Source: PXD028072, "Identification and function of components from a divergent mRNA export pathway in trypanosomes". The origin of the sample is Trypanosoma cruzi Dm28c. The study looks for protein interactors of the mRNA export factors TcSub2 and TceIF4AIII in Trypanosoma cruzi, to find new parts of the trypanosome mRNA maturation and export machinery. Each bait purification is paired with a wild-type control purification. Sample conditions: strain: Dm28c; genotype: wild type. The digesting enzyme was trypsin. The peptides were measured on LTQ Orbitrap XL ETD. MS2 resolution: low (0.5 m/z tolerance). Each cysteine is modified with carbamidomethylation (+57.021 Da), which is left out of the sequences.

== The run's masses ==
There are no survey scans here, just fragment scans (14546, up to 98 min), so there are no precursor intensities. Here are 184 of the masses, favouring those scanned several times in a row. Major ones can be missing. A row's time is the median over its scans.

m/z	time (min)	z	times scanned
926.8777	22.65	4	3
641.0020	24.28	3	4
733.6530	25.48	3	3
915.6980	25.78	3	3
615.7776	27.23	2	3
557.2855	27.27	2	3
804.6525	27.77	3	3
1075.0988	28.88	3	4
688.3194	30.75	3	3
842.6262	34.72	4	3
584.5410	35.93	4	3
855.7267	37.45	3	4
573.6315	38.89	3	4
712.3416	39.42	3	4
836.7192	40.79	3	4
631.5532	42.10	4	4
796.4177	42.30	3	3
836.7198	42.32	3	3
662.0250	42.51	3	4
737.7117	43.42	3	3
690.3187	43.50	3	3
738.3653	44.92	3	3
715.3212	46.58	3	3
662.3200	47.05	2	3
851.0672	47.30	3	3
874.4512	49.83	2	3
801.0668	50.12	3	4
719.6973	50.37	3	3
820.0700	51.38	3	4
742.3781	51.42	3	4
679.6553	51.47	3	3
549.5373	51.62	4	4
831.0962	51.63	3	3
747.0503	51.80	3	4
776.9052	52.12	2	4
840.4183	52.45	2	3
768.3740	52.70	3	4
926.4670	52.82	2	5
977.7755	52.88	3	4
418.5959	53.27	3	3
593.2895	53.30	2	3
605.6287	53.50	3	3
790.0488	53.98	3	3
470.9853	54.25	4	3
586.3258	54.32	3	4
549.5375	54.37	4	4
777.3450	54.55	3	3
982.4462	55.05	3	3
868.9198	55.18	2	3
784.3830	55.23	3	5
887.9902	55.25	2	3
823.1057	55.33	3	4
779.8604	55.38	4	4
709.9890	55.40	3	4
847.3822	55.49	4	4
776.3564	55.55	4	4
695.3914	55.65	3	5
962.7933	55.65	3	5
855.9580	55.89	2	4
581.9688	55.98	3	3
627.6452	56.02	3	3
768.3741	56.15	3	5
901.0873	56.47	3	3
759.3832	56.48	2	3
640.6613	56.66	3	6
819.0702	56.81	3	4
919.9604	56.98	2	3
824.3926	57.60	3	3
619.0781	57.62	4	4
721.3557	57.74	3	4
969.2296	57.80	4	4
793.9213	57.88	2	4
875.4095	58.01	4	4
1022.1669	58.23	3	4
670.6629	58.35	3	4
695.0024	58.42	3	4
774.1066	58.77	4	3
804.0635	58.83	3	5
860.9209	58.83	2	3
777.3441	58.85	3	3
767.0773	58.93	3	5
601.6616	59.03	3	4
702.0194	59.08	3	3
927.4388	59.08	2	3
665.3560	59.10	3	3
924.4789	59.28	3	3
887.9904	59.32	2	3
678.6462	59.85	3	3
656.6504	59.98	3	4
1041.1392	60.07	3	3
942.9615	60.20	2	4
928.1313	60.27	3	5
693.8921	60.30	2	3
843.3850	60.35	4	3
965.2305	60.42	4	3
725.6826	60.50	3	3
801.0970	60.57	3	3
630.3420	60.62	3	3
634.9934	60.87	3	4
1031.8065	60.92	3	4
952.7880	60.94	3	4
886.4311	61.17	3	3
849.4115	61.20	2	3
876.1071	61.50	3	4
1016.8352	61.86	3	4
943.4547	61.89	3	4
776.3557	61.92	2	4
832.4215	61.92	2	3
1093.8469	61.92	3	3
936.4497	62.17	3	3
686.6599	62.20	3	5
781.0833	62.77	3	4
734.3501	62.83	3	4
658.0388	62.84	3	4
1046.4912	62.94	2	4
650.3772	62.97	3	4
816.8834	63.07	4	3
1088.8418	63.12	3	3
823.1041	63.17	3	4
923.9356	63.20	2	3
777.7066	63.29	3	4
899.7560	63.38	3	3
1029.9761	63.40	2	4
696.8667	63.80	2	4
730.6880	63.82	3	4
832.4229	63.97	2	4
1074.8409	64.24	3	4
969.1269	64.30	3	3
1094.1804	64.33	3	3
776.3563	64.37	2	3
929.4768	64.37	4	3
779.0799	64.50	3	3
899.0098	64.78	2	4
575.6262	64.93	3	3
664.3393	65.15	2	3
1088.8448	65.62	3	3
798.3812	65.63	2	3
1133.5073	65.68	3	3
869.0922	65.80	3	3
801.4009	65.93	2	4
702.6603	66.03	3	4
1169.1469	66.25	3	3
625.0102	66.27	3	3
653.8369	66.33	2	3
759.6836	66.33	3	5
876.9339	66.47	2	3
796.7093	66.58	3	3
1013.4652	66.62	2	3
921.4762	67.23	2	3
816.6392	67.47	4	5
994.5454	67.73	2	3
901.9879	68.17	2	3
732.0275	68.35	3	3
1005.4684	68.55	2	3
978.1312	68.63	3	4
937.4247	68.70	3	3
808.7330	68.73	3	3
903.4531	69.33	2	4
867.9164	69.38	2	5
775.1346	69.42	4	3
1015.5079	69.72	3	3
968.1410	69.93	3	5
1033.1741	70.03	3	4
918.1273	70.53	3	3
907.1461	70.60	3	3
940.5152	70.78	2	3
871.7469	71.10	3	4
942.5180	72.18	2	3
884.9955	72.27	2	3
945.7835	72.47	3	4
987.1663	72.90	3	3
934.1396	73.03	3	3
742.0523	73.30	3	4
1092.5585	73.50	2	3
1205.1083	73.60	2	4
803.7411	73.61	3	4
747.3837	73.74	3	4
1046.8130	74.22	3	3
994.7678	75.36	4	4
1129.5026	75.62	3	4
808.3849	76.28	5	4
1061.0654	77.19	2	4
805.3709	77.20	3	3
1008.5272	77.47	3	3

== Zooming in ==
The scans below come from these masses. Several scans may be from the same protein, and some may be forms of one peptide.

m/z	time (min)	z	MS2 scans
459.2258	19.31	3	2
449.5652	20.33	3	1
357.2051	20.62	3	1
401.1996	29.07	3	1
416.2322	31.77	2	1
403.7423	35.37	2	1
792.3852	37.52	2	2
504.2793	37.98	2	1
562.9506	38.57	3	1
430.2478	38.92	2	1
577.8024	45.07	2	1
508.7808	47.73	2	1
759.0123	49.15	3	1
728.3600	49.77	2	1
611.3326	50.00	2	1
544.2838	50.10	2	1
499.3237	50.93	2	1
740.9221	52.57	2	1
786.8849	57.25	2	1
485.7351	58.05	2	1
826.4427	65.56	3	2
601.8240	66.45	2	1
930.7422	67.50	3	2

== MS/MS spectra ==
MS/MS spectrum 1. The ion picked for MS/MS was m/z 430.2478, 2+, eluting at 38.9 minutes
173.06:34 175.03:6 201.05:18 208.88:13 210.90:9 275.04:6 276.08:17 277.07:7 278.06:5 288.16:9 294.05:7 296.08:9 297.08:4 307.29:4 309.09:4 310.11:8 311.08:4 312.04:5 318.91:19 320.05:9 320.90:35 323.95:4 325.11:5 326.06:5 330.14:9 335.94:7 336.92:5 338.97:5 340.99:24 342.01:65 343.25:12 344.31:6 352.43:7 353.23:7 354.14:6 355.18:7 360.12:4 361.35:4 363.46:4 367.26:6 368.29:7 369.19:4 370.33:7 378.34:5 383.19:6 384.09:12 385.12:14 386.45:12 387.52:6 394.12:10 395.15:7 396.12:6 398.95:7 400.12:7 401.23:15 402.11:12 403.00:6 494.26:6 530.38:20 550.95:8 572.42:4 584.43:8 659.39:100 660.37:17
Suggested sequence: LSEEILR, 0.35; else SIEEIIR, 0.30
Annotation for the leading candidate:
y5: 659.39
a2: 173.06
y4: 530.38
b2: 201.05
y5 M+1: 660.37
y3: 401.23
y2: 288.16
b3: 330.14
y1: 175.03
b3-H2O: 312.04

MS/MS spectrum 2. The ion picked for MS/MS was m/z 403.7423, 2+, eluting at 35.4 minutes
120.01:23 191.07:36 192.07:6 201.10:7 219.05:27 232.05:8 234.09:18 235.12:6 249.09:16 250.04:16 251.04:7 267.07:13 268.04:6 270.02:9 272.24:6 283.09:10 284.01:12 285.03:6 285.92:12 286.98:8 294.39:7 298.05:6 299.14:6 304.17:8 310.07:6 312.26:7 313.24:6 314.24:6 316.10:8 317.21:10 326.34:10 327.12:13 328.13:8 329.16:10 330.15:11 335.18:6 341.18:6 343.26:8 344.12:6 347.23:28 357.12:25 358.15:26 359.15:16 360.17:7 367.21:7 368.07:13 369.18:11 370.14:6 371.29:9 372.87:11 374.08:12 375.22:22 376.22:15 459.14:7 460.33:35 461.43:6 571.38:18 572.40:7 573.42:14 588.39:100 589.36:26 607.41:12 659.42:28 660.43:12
Suggested sequence: FAQLLSK, 0.98
Annotation:
y5: 588.39
a2: 191.07
y4: 460.33
y6: 659.42
b3 or y3: 347.23
b2: 219.05
y5 M+1: 589.36
y2: 234.09
y5-NH3: 571.38
b5: 573.42
b3-NH3: 330.15
b3-H2O: 329.16
y5-NH3 M+1: 572.40
b2-H2O: 201.10
y4 M+1: 461.43

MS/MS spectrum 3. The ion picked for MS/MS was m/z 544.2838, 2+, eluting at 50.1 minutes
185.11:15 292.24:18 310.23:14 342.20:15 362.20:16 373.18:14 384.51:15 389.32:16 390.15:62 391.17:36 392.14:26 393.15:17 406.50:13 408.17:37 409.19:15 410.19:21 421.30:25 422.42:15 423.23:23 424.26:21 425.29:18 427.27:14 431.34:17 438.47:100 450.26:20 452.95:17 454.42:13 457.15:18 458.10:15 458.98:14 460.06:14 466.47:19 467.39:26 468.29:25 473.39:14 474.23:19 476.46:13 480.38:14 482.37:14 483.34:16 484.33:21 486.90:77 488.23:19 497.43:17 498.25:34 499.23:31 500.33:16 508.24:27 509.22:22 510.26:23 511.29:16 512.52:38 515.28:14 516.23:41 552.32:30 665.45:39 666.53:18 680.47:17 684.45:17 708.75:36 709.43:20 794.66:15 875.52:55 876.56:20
Suggested sequence: DPPLLMVM[+15.9949]R, 0.70; else DPPLLM[+15.9949]VMR, 0.25
Annotation for the leading candidate:
y7^2+: 438.47
y8^2+: 486.90
y6^2+: 390.15
y7: 875.52
y5: 665.45
y4: 552.32
y3: 421.30
b4: 423.23
y7 M+1: 876.56
b3-H2O: 292.24
y5 M+1: 666.53
a2: 185.11
b3: 310.23

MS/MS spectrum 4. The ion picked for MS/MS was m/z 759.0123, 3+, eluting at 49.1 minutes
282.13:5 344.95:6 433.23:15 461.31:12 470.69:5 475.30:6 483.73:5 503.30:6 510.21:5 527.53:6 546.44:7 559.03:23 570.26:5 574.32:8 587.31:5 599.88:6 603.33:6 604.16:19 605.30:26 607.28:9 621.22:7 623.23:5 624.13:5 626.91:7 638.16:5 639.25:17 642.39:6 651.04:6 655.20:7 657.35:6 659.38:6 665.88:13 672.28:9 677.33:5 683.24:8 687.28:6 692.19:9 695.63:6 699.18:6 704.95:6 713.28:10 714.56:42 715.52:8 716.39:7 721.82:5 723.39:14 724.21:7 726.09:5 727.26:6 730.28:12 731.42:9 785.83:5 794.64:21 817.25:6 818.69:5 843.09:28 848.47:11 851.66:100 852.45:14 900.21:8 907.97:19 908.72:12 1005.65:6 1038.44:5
Suggested sequence: [-17.0265]-QADYINCPVDGPFKPDHYR, 0.90
Annotation:
y14^2+: 851.66
y12^2+: 714.56
y9^2+: 559.03
y13^2+: 794.64
y15^2+: 907.97
a4: 433.23
y11^2+: 665.88
b4: 461.31
b7: 848.47
b5: 574.32
y3: 475.30
y5: 687.28

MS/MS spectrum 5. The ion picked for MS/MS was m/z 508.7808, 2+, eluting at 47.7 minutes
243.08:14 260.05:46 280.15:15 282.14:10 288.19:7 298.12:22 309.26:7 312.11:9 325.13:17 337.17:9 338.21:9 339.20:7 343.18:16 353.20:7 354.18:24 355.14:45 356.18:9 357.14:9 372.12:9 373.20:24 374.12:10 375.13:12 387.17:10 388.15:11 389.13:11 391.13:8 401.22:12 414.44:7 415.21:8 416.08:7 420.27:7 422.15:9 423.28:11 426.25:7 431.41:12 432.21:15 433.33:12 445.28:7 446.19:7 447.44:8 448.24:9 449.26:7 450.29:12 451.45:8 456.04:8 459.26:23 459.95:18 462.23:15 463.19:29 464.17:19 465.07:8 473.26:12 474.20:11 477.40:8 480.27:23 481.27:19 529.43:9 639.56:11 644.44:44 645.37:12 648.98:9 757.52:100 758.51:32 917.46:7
Suggested sequence: VCIDQLIR, 0.99
Annotation:
y6: 757.52
b2: 260.05
b3-H2O: 355.14
y5: 644.44
y6 M+1: 758.51
b3: 373.20
y7^2+: 459.26
y3: 401.22
y5 M+1: 645.37
b3-H2O M+1: 356.18
y4: 529.43
y2: 288.19
y7: 917.46

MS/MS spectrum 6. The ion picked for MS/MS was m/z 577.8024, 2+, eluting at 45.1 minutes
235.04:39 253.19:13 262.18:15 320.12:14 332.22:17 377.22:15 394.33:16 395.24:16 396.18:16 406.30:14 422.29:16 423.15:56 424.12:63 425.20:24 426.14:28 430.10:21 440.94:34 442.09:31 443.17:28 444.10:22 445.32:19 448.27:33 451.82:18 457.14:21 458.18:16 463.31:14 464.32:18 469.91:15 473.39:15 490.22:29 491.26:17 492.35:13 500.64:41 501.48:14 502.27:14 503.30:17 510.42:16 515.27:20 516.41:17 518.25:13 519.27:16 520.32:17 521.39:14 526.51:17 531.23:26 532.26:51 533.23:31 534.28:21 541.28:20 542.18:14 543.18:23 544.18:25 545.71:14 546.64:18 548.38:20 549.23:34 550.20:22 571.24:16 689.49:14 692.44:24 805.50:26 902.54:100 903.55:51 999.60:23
Suggested sequence: unknown

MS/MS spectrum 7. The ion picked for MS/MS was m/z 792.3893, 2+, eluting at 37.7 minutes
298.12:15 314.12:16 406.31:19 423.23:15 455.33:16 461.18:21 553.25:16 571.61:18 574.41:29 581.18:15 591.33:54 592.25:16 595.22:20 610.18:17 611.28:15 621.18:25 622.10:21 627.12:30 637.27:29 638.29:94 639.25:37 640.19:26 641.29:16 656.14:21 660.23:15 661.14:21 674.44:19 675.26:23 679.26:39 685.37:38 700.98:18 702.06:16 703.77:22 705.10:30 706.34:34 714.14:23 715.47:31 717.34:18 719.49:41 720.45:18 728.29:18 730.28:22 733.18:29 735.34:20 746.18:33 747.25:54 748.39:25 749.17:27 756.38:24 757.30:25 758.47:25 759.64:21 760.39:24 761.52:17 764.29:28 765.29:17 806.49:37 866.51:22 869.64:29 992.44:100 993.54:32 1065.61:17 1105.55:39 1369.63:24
Suggested sequence: TITYIGESGAGQVCK, 0.99
Annotation:
y10: 992.44
y5: 591.33
y7: 719.49
y11: 1105.55
y13^2+: 685.37
y8: 806.49
b5-H2O: 574.41
b7-H2O: 760.39
y13: 1369.63
y3: 406.31
y7 M+1: 720.45
y5 M+1: 592.25
b3-H2O: 298.12

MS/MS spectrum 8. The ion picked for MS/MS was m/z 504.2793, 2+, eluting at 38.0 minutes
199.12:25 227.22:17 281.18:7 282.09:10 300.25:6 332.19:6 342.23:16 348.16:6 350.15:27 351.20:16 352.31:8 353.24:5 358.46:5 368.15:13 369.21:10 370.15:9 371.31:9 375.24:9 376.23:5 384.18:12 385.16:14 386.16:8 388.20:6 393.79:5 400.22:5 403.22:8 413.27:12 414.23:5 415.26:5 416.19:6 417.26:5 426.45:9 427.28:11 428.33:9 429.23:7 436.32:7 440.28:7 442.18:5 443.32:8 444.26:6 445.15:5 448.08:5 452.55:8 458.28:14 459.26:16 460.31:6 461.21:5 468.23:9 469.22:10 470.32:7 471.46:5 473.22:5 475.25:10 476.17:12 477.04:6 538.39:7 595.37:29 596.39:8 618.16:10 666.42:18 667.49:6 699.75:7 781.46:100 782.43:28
Suggested sequence: LLDAGYTVR, 0.99
Annotation:
y7: 781.46
y5: 595.37
y7 M+1: 782.43
y6: 666.42
b2: 227.22
b3: 342.23
b4: 413.27
y3: 375.24
y5 M+1: 596.39
y4: 538.39
b5: 470.32
y6 M+1: 667.49
b4 M+1: 414.23

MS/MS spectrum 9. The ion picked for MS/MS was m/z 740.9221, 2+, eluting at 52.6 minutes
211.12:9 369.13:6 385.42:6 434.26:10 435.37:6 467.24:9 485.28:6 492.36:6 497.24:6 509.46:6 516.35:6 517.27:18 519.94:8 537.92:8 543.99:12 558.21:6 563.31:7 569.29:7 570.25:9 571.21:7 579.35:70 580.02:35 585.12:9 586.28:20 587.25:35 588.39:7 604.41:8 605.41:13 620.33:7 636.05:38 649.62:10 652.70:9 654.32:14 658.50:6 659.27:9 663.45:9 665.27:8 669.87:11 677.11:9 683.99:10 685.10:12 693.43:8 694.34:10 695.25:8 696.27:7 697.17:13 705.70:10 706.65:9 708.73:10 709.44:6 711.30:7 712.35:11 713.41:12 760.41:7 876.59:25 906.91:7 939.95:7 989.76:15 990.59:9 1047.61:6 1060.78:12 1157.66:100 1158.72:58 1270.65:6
Suggested sequence: LPIPAINVNDSVTK, 0.99
Annotation:
y11: 1157.66
y11^2+: 579.35
y11 M+1: 1158.72
y12^2+: 636.05
y8: 876.59
y9: 989.76
b6: 605.41
y10: 1060.78
y4: 434.26
b2: 211.12
y9 M+1: 990.59
y6: 663.45
y12: 1270.65
b5: 492.36
b10: 1047.61

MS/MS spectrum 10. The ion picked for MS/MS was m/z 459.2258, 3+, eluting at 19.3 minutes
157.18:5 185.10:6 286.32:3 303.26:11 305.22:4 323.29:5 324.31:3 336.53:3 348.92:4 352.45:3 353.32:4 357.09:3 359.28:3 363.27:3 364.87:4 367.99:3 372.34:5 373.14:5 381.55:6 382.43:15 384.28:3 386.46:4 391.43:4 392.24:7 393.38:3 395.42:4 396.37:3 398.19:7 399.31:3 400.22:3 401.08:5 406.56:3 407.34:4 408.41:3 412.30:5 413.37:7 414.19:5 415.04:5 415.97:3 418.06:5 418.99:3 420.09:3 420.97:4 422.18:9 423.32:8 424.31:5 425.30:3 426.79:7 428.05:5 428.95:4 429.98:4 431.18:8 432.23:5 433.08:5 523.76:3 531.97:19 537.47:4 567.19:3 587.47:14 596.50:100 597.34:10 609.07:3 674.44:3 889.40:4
Suggested sequence: ALECQEVKDQR, 0.98
Annotation:
y9^2+: 596.50
y8^2+: 531.97
y9-H2O^2+: 587.47
y2: 303.26
b2: 185.10

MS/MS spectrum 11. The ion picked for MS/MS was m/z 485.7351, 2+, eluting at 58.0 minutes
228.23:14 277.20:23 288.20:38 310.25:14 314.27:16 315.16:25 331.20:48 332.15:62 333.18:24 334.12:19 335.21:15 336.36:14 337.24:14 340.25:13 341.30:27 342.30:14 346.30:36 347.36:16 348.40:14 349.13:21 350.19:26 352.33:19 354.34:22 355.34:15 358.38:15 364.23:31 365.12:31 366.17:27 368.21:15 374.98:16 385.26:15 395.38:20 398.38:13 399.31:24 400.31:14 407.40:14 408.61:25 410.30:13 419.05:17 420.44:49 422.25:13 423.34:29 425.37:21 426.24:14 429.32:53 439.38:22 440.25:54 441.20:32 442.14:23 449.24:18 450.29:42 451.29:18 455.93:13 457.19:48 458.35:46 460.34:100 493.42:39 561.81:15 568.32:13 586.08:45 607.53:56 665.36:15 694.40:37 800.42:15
Suggested sequence: [+42.0106]-AYSFGDLR, 0.99
Annotation:
y4: 460.34
y5: 607.53
y7^2+: 429.32
y2: 288.20
y6: 694.40
b3-H2O: 346.30
b3: 364.23
b2: 277.20
b6-H2O: 665.36
y3-H2O: 385.26
b5: 568.32

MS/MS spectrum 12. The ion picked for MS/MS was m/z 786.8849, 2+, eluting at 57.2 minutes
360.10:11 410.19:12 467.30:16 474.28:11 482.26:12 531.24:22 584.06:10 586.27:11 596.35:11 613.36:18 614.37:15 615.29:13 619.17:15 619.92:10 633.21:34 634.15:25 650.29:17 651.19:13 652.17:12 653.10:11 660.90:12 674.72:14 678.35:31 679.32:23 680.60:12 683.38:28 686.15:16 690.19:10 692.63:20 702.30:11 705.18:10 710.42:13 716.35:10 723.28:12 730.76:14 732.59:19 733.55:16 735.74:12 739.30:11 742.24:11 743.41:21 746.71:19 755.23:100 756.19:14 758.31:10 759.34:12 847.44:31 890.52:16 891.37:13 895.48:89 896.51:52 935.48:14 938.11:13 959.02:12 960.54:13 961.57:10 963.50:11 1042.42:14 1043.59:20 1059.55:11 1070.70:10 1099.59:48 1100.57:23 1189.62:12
Suggested sequence: [+42.0106]-M[+15.9949]FHGFPDVQIAPR, 0.99
Annotation:
y8: 895.48
y8 M+1: 896.51
y10: 1099.59
b5: 678.35
y6: 683.38
y10 M+1: 1100.57
b4: 531.24
a5: 650.29
b3: 474.28

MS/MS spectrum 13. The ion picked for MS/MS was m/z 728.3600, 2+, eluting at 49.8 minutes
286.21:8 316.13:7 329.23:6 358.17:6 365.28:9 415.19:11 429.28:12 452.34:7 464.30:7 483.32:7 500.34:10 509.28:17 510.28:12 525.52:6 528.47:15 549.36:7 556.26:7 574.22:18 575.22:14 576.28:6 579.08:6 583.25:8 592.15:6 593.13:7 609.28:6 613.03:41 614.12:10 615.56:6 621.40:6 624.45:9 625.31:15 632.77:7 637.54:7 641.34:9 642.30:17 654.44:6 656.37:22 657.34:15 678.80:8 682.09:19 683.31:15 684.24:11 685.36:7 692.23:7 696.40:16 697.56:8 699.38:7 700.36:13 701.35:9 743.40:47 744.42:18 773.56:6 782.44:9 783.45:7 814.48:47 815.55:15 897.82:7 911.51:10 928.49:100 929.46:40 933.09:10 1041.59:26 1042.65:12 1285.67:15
Suggested sequence: VADEINASFGSFAK, 0.99
Annotation:
y9: 928.49
y7: 743.40
y8: 814.48
y9 M+1: 929.46
y10: 1041.59
y6: 656.37
y7 M+1: 744.42
y5: 509.28
b6: 642.30
b7-NH3: 696.40
b6-NH3: 625.31
y12: 1285.67
y8 M+1: 815.55
y10 M+1: 1042.65
b4: 415.19
a5: 500.34
y9-NH3: 911.51
b6-H2O: 624.45
b8-H2O: 782.44
y3: 365.28
b3: 286.21
y13^2+: 678.80
b7-NH3 M+1: 697.56
y4: 452.34

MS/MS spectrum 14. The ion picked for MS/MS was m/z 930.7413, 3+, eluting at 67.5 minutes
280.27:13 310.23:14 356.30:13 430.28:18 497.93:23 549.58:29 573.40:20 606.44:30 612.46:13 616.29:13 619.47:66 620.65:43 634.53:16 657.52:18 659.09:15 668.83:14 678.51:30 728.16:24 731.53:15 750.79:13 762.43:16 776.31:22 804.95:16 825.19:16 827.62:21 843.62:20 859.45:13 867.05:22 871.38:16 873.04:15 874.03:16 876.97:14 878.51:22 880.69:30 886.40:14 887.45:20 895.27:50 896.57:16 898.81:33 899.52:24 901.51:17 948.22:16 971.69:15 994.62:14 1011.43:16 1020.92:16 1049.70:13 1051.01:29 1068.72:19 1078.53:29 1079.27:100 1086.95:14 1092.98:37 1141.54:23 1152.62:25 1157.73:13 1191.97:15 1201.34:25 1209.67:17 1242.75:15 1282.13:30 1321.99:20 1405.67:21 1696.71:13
Suggested sequence: EIDEFPAQLNYDNVM[+15.9949]DEMPFAER with an M+1 precursor, 0.75; else EIDEFPAQLNYDNVMDEM[+15.9949]PFAER with an M+1 precursor, 0.10
Annotation for the leading candidate:
y5: 619.47
b15^2+: 898.81
y18^2+: 1078.53
y8^2+: 497.93
y9: 1141.54
y14^2+: 874.03
b17^2+ or y17-H2O^2+: 1020.92
b17-H2O^2+: 1011.43
b14^2+: 825.19
y5^2+: 310.23
y16^2+ or y8: 994.62
b5-H2O: 616.29
b10: 1157.73

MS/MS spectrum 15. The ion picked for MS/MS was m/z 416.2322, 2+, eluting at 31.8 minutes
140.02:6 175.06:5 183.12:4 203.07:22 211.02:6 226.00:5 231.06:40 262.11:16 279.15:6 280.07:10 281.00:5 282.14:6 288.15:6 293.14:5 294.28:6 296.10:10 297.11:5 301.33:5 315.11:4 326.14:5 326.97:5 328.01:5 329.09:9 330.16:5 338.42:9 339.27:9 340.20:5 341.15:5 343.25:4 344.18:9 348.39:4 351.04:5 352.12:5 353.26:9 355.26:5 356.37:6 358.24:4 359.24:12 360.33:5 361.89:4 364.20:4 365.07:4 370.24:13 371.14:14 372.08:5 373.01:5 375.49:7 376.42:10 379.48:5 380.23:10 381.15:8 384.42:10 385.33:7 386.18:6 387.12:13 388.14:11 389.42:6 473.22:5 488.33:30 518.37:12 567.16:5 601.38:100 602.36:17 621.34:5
Suggested sequence: TELEALR, 0.90; else TEIEALR, 0.10
Annotation for the leading candidate:
y5: 601.38
b2: 231.06
y4: 488.33
a2: 203.07
y5 M+1: 602.36
y3: 359.24
b3: 344.18
y2: 288.15
y1: 175.06
b3-H2O: 326.14
b4: 473.22

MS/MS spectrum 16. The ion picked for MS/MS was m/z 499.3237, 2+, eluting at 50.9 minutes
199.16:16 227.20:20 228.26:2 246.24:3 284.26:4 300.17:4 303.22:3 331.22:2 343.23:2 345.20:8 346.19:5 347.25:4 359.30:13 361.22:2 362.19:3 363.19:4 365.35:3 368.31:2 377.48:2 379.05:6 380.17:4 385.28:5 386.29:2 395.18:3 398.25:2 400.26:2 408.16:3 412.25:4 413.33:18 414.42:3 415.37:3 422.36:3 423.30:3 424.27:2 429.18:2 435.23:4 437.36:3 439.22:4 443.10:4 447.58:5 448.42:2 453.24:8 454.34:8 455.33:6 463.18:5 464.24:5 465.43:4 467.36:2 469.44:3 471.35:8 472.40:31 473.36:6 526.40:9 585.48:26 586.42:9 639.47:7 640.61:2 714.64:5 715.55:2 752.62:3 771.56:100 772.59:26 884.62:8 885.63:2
Suggested sequence: ILGEIIIAR, 0.99
Annotation:
y7: 771.56
y4: 472.40
y5: 585.48
y7 M+1: 772.59
b2: 227.20
b4: 413.33
a2: 199.16
y3: 359.30
b5: 526.40
y5 M+1: 586.42
y8: 884.62
b6: 639.47
y4 M+1: 473.36
a4: 385.28
b3: 284.26
b4 M+1: 414.42
y2: 246.24
b7: 752.62
b6 M+1: 640.61
y8 M+1: 885.63

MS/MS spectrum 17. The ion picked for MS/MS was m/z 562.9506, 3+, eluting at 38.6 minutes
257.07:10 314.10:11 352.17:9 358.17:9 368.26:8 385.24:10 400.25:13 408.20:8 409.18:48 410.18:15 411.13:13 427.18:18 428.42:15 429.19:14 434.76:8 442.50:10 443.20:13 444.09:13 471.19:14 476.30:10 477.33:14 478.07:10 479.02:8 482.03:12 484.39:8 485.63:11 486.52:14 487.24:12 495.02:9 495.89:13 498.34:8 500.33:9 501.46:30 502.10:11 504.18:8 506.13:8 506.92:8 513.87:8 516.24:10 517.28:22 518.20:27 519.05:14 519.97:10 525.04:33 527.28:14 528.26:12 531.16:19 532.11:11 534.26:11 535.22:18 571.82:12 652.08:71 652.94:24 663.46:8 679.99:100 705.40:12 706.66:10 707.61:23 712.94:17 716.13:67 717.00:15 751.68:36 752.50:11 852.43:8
Suggested sequence: GGAAQCWTLDVKPQR, 0.99
Annotation:
y10^2+: 652.08
y11^2+: 716.13
y12^2+: 751.68
y13^3+: 525.04
y12^3+: 501.46
y3: 400.25
b4: 257.07
b5: 385.24

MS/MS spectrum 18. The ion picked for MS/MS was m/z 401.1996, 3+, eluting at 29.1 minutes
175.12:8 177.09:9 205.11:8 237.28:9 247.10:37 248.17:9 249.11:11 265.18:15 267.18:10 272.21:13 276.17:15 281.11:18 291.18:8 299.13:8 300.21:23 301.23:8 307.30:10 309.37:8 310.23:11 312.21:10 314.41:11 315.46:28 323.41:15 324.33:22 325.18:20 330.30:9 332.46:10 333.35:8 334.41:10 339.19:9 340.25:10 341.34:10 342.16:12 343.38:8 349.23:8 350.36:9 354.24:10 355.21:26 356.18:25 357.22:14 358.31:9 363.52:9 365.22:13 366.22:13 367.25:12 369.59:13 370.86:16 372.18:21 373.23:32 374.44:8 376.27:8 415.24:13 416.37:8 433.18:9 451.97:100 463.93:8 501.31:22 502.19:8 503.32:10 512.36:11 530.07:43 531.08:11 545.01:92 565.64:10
Suggested sequence: LWDPEREEK, 0.95
Annotation:
y7^2+: 451.97
y8^2+: 545.01
b2: 300.21
y2: 276.17
b3: 415.24
b4: 512.36
b7^2+: 463.93

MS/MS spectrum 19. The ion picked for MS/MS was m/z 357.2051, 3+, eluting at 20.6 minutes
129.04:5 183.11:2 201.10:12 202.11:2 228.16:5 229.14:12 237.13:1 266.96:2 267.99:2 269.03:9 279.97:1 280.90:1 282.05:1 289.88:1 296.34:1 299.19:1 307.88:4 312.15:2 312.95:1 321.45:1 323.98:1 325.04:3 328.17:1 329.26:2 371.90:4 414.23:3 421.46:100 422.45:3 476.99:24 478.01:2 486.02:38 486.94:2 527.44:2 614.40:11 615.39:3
Suggested sequence: VEVKPQVDR, 0.99
Annotation:
y7^2+: 421.46
y8^2+: 486.02
y8-H2O^2+: 476.99
b2: 229.14
a2: 201.10
y5: 614.40
b5-NH3^2+: 269.03
y5^2+: 307.88
y6^2+: 371.90
y5 M+1: 615.39

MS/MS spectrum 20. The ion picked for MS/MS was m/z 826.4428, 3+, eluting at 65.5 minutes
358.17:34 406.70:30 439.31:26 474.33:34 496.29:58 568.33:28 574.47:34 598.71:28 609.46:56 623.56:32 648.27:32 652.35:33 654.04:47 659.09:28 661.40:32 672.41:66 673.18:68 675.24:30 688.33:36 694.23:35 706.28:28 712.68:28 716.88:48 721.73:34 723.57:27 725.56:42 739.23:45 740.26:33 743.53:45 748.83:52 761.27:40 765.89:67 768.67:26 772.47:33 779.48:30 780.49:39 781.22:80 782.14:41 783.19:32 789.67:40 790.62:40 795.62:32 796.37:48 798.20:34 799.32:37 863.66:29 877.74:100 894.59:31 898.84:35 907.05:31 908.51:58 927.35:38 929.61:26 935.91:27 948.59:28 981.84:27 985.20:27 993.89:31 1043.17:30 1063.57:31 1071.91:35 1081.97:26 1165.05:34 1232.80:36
Suggested sequence: STFGVETIPTVIAVNADTGAVVSTK, 0.90
Annotation:
b15^2+: 765.89
y13: 1232.80
y22^2+ or b22^2+: 1071.91
b12^2+: 623.56
y7: 661.40
y20^2+: 993.89
y21^2+: 1043.17
y10: 948.59
b13^2+: 659.09
y9^2+: 439.31

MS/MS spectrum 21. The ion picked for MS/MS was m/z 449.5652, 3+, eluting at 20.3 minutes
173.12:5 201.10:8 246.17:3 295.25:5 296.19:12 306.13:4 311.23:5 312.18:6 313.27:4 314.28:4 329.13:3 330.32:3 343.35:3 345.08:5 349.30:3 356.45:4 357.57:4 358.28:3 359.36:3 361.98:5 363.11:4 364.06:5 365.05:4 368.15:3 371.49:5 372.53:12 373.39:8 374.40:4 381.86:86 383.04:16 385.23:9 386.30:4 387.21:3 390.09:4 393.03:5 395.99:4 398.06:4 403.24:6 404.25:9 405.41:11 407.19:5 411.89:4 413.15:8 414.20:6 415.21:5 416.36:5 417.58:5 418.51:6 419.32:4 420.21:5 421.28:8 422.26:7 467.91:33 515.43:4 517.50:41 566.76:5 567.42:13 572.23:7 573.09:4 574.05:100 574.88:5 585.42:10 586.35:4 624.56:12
Suggested sequence: VTIVGDPHEHSR, 0.99
Annotation:
y10^2+: 574.05
y6^2+: 381.86
y9^2+: 517.50
y8^2+: 467.91
y11^2+: 624.56
b3-H2O: 296.19
b6: 585.42
a4: 385.23
b4: 413.15
b2: 201.10
b6 M+1: 586.35

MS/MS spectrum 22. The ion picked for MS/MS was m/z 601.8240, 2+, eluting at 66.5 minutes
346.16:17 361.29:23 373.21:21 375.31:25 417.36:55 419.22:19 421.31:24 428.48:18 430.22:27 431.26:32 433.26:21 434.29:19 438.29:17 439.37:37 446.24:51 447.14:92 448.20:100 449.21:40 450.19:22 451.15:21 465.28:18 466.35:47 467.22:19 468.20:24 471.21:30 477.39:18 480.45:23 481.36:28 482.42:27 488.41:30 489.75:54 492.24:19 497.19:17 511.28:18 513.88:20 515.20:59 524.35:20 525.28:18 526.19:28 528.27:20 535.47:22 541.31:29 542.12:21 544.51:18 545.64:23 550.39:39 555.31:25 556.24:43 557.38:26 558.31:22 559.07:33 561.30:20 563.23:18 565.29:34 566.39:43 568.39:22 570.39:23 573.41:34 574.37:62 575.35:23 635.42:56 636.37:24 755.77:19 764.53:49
Suggested sequence: [-17.0265]-QLLTEFAGAAAK, 0.99
Annotation:
y7: 635.42
y5: 417.36
y8: 764.53
b5-H2O: 550.39
b4: 439.37
y6: 488.41
y7 M+1: 636.37
b4-H2O: 421.31
b5: 568.39

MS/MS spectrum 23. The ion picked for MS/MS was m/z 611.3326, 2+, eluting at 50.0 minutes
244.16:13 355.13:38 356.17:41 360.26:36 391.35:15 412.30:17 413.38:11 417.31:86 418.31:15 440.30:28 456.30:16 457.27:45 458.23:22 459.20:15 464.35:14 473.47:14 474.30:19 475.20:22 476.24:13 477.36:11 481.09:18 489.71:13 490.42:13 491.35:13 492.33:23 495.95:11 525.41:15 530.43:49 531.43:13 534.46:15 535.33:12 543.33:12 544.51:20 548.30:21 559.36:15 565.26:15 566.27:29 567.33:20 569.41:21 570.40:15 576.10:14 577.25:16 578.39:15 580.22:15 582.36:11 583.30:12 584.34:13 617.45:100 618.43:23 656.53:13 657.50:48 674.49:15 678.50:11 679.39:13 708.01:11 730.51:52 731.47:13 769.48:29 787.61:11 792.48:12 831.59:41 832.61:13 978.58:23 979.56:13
Suggested sequence: SGVFTISIGGQR, 0.99
Annotation:
y6: 617.45
y4: 417.31
y7: 730.51
y5: 530.43
y8: 831.59
y3: 360.26
y9: 978.58
b5: 492.33
y6 M+1: 618.43
b5-H2O: 474.30
b7-H2O: 674.49
y4 M+1: 418.31
b4: 391.35
a5: 464.35
b3: 244.16
y8 M+1: 832.61
y9 M+1: 979.56
y7 M+1: 731.47
y5 M+1: 531.43
b8-H2O: 787.61

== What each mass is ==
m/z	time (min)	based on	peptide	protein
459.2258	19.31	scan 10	ALECQEVKDQR	NAD-dependent epimerase/dehydratase domain-containing protein (V5DLY1)
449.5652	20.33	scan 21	VTIVGDPHEHSR	CYP51
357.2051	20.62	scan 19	VEVKPQVDR	Adenosylhomocysteinase (V5B9M2)
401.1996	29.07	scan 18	LWDPEREEK	a variant or close relative of CYP51
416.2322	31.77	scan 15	TELEALR	TPNI
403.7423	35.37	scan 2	FAQLLSK	CYP51
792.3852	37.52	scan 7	TITYIGESGAGQVCK	2-hydroxy-3-oxopropionate reductase (V5DD27)
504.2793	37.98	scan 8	LLDAGYTVR	NAD-dependent epimerase/dehydratase domain-containing protein (V5DLY1)
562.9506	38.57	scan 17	GGAAQCWTLDVKPQR	2-hydroxy-3-oxopropionate reductase (V5DD27)
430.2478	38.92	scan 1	LSEEILR (only a guess)	-
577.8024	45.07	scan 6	no label	-
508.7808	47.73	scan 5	VCIDQLIR	NAD-dependent epimerase/dehydratase domain-containing protein (V5DLY1)
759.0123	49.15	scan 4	[-17.0265]-QADYINCPVDGPFKPDHYR	Adenosylhomocysteinase (V5B9M2)
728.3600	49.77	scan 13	VADEINASFGSFAK	Superoxide dismutase (A0A2V2XFI7)
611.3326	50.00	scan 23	SGVFTISIGGQR	CYP51
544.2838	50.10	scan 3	DPPLLMVM[+15.9949]R (site uncertain)	CYP51
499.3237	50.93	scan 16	ILGEIIIAR	a variant or close relative of CYP51
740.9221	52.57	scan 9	LPIPAINVNDSVTK	Adenosylhomocysteinase (V5B9M2)
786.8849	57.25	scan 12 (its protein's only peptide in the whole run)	[+42.0106]-M[+15.9949]FHGFPDVQIAPR	Eukaryotic translation initiation factor 3 subunit h (V5BNS6) (rests on one peptide)
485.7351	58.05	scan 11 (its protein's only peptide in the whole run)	[+42.0106]-AYSFGDLR	Putative glutamine aminotransferase (A0A2V2WFY1) (rests on one peptide)
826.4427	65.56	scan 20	STFGVETIPTVIAVNADTGAVVSTK	TPNI
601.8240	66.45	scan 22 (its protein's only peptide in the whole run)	[-17.0265]-QLLTEFAGAAAK	Signal recognition particle subunit SRP72 (V5BJ44) (rests on one peptide)
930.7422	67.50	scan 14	EIDEFPAQLNYDNVM[+15.9949]DEMPFAER with an M+1 precursor (site uncertain)	CYP51

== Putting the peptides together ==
- Scans 2, 3, 14, 16, 18, 21 and 23: 7 peptides of Sterol 14-alpha demethylase (CYP51, Q7Z1V1) or of its close relatives.
- Scans 4, 9 and 19: 3 peptides of Adenosylhomocysteinase (TCDM_07587, V5B9M2). These scans cover residues 172-185, 318-326 and 418-436 of its 437 residues.
- Scans 5, 8 and 10: 3 peptides of NAD-dependent epimerase/dehydratase domain-containing protein (TCDM_02811, V5DLY1). These scans cover residues 140-148, 354-364 and 447-454 of its 501 residues.
- Scans 7 and 17: 2 peptides of 2-hydroxy-3-oxopropionate reductase (TCDM_06272, V5DD27). These scans cover residues 159-173 and 210-224 of its 302 residues.
- Scans 15 and 20: 2 peptides of Tryparedoxin (TPNI, Q8T8E0). These scans cover residues 95-126 of its 144 residues.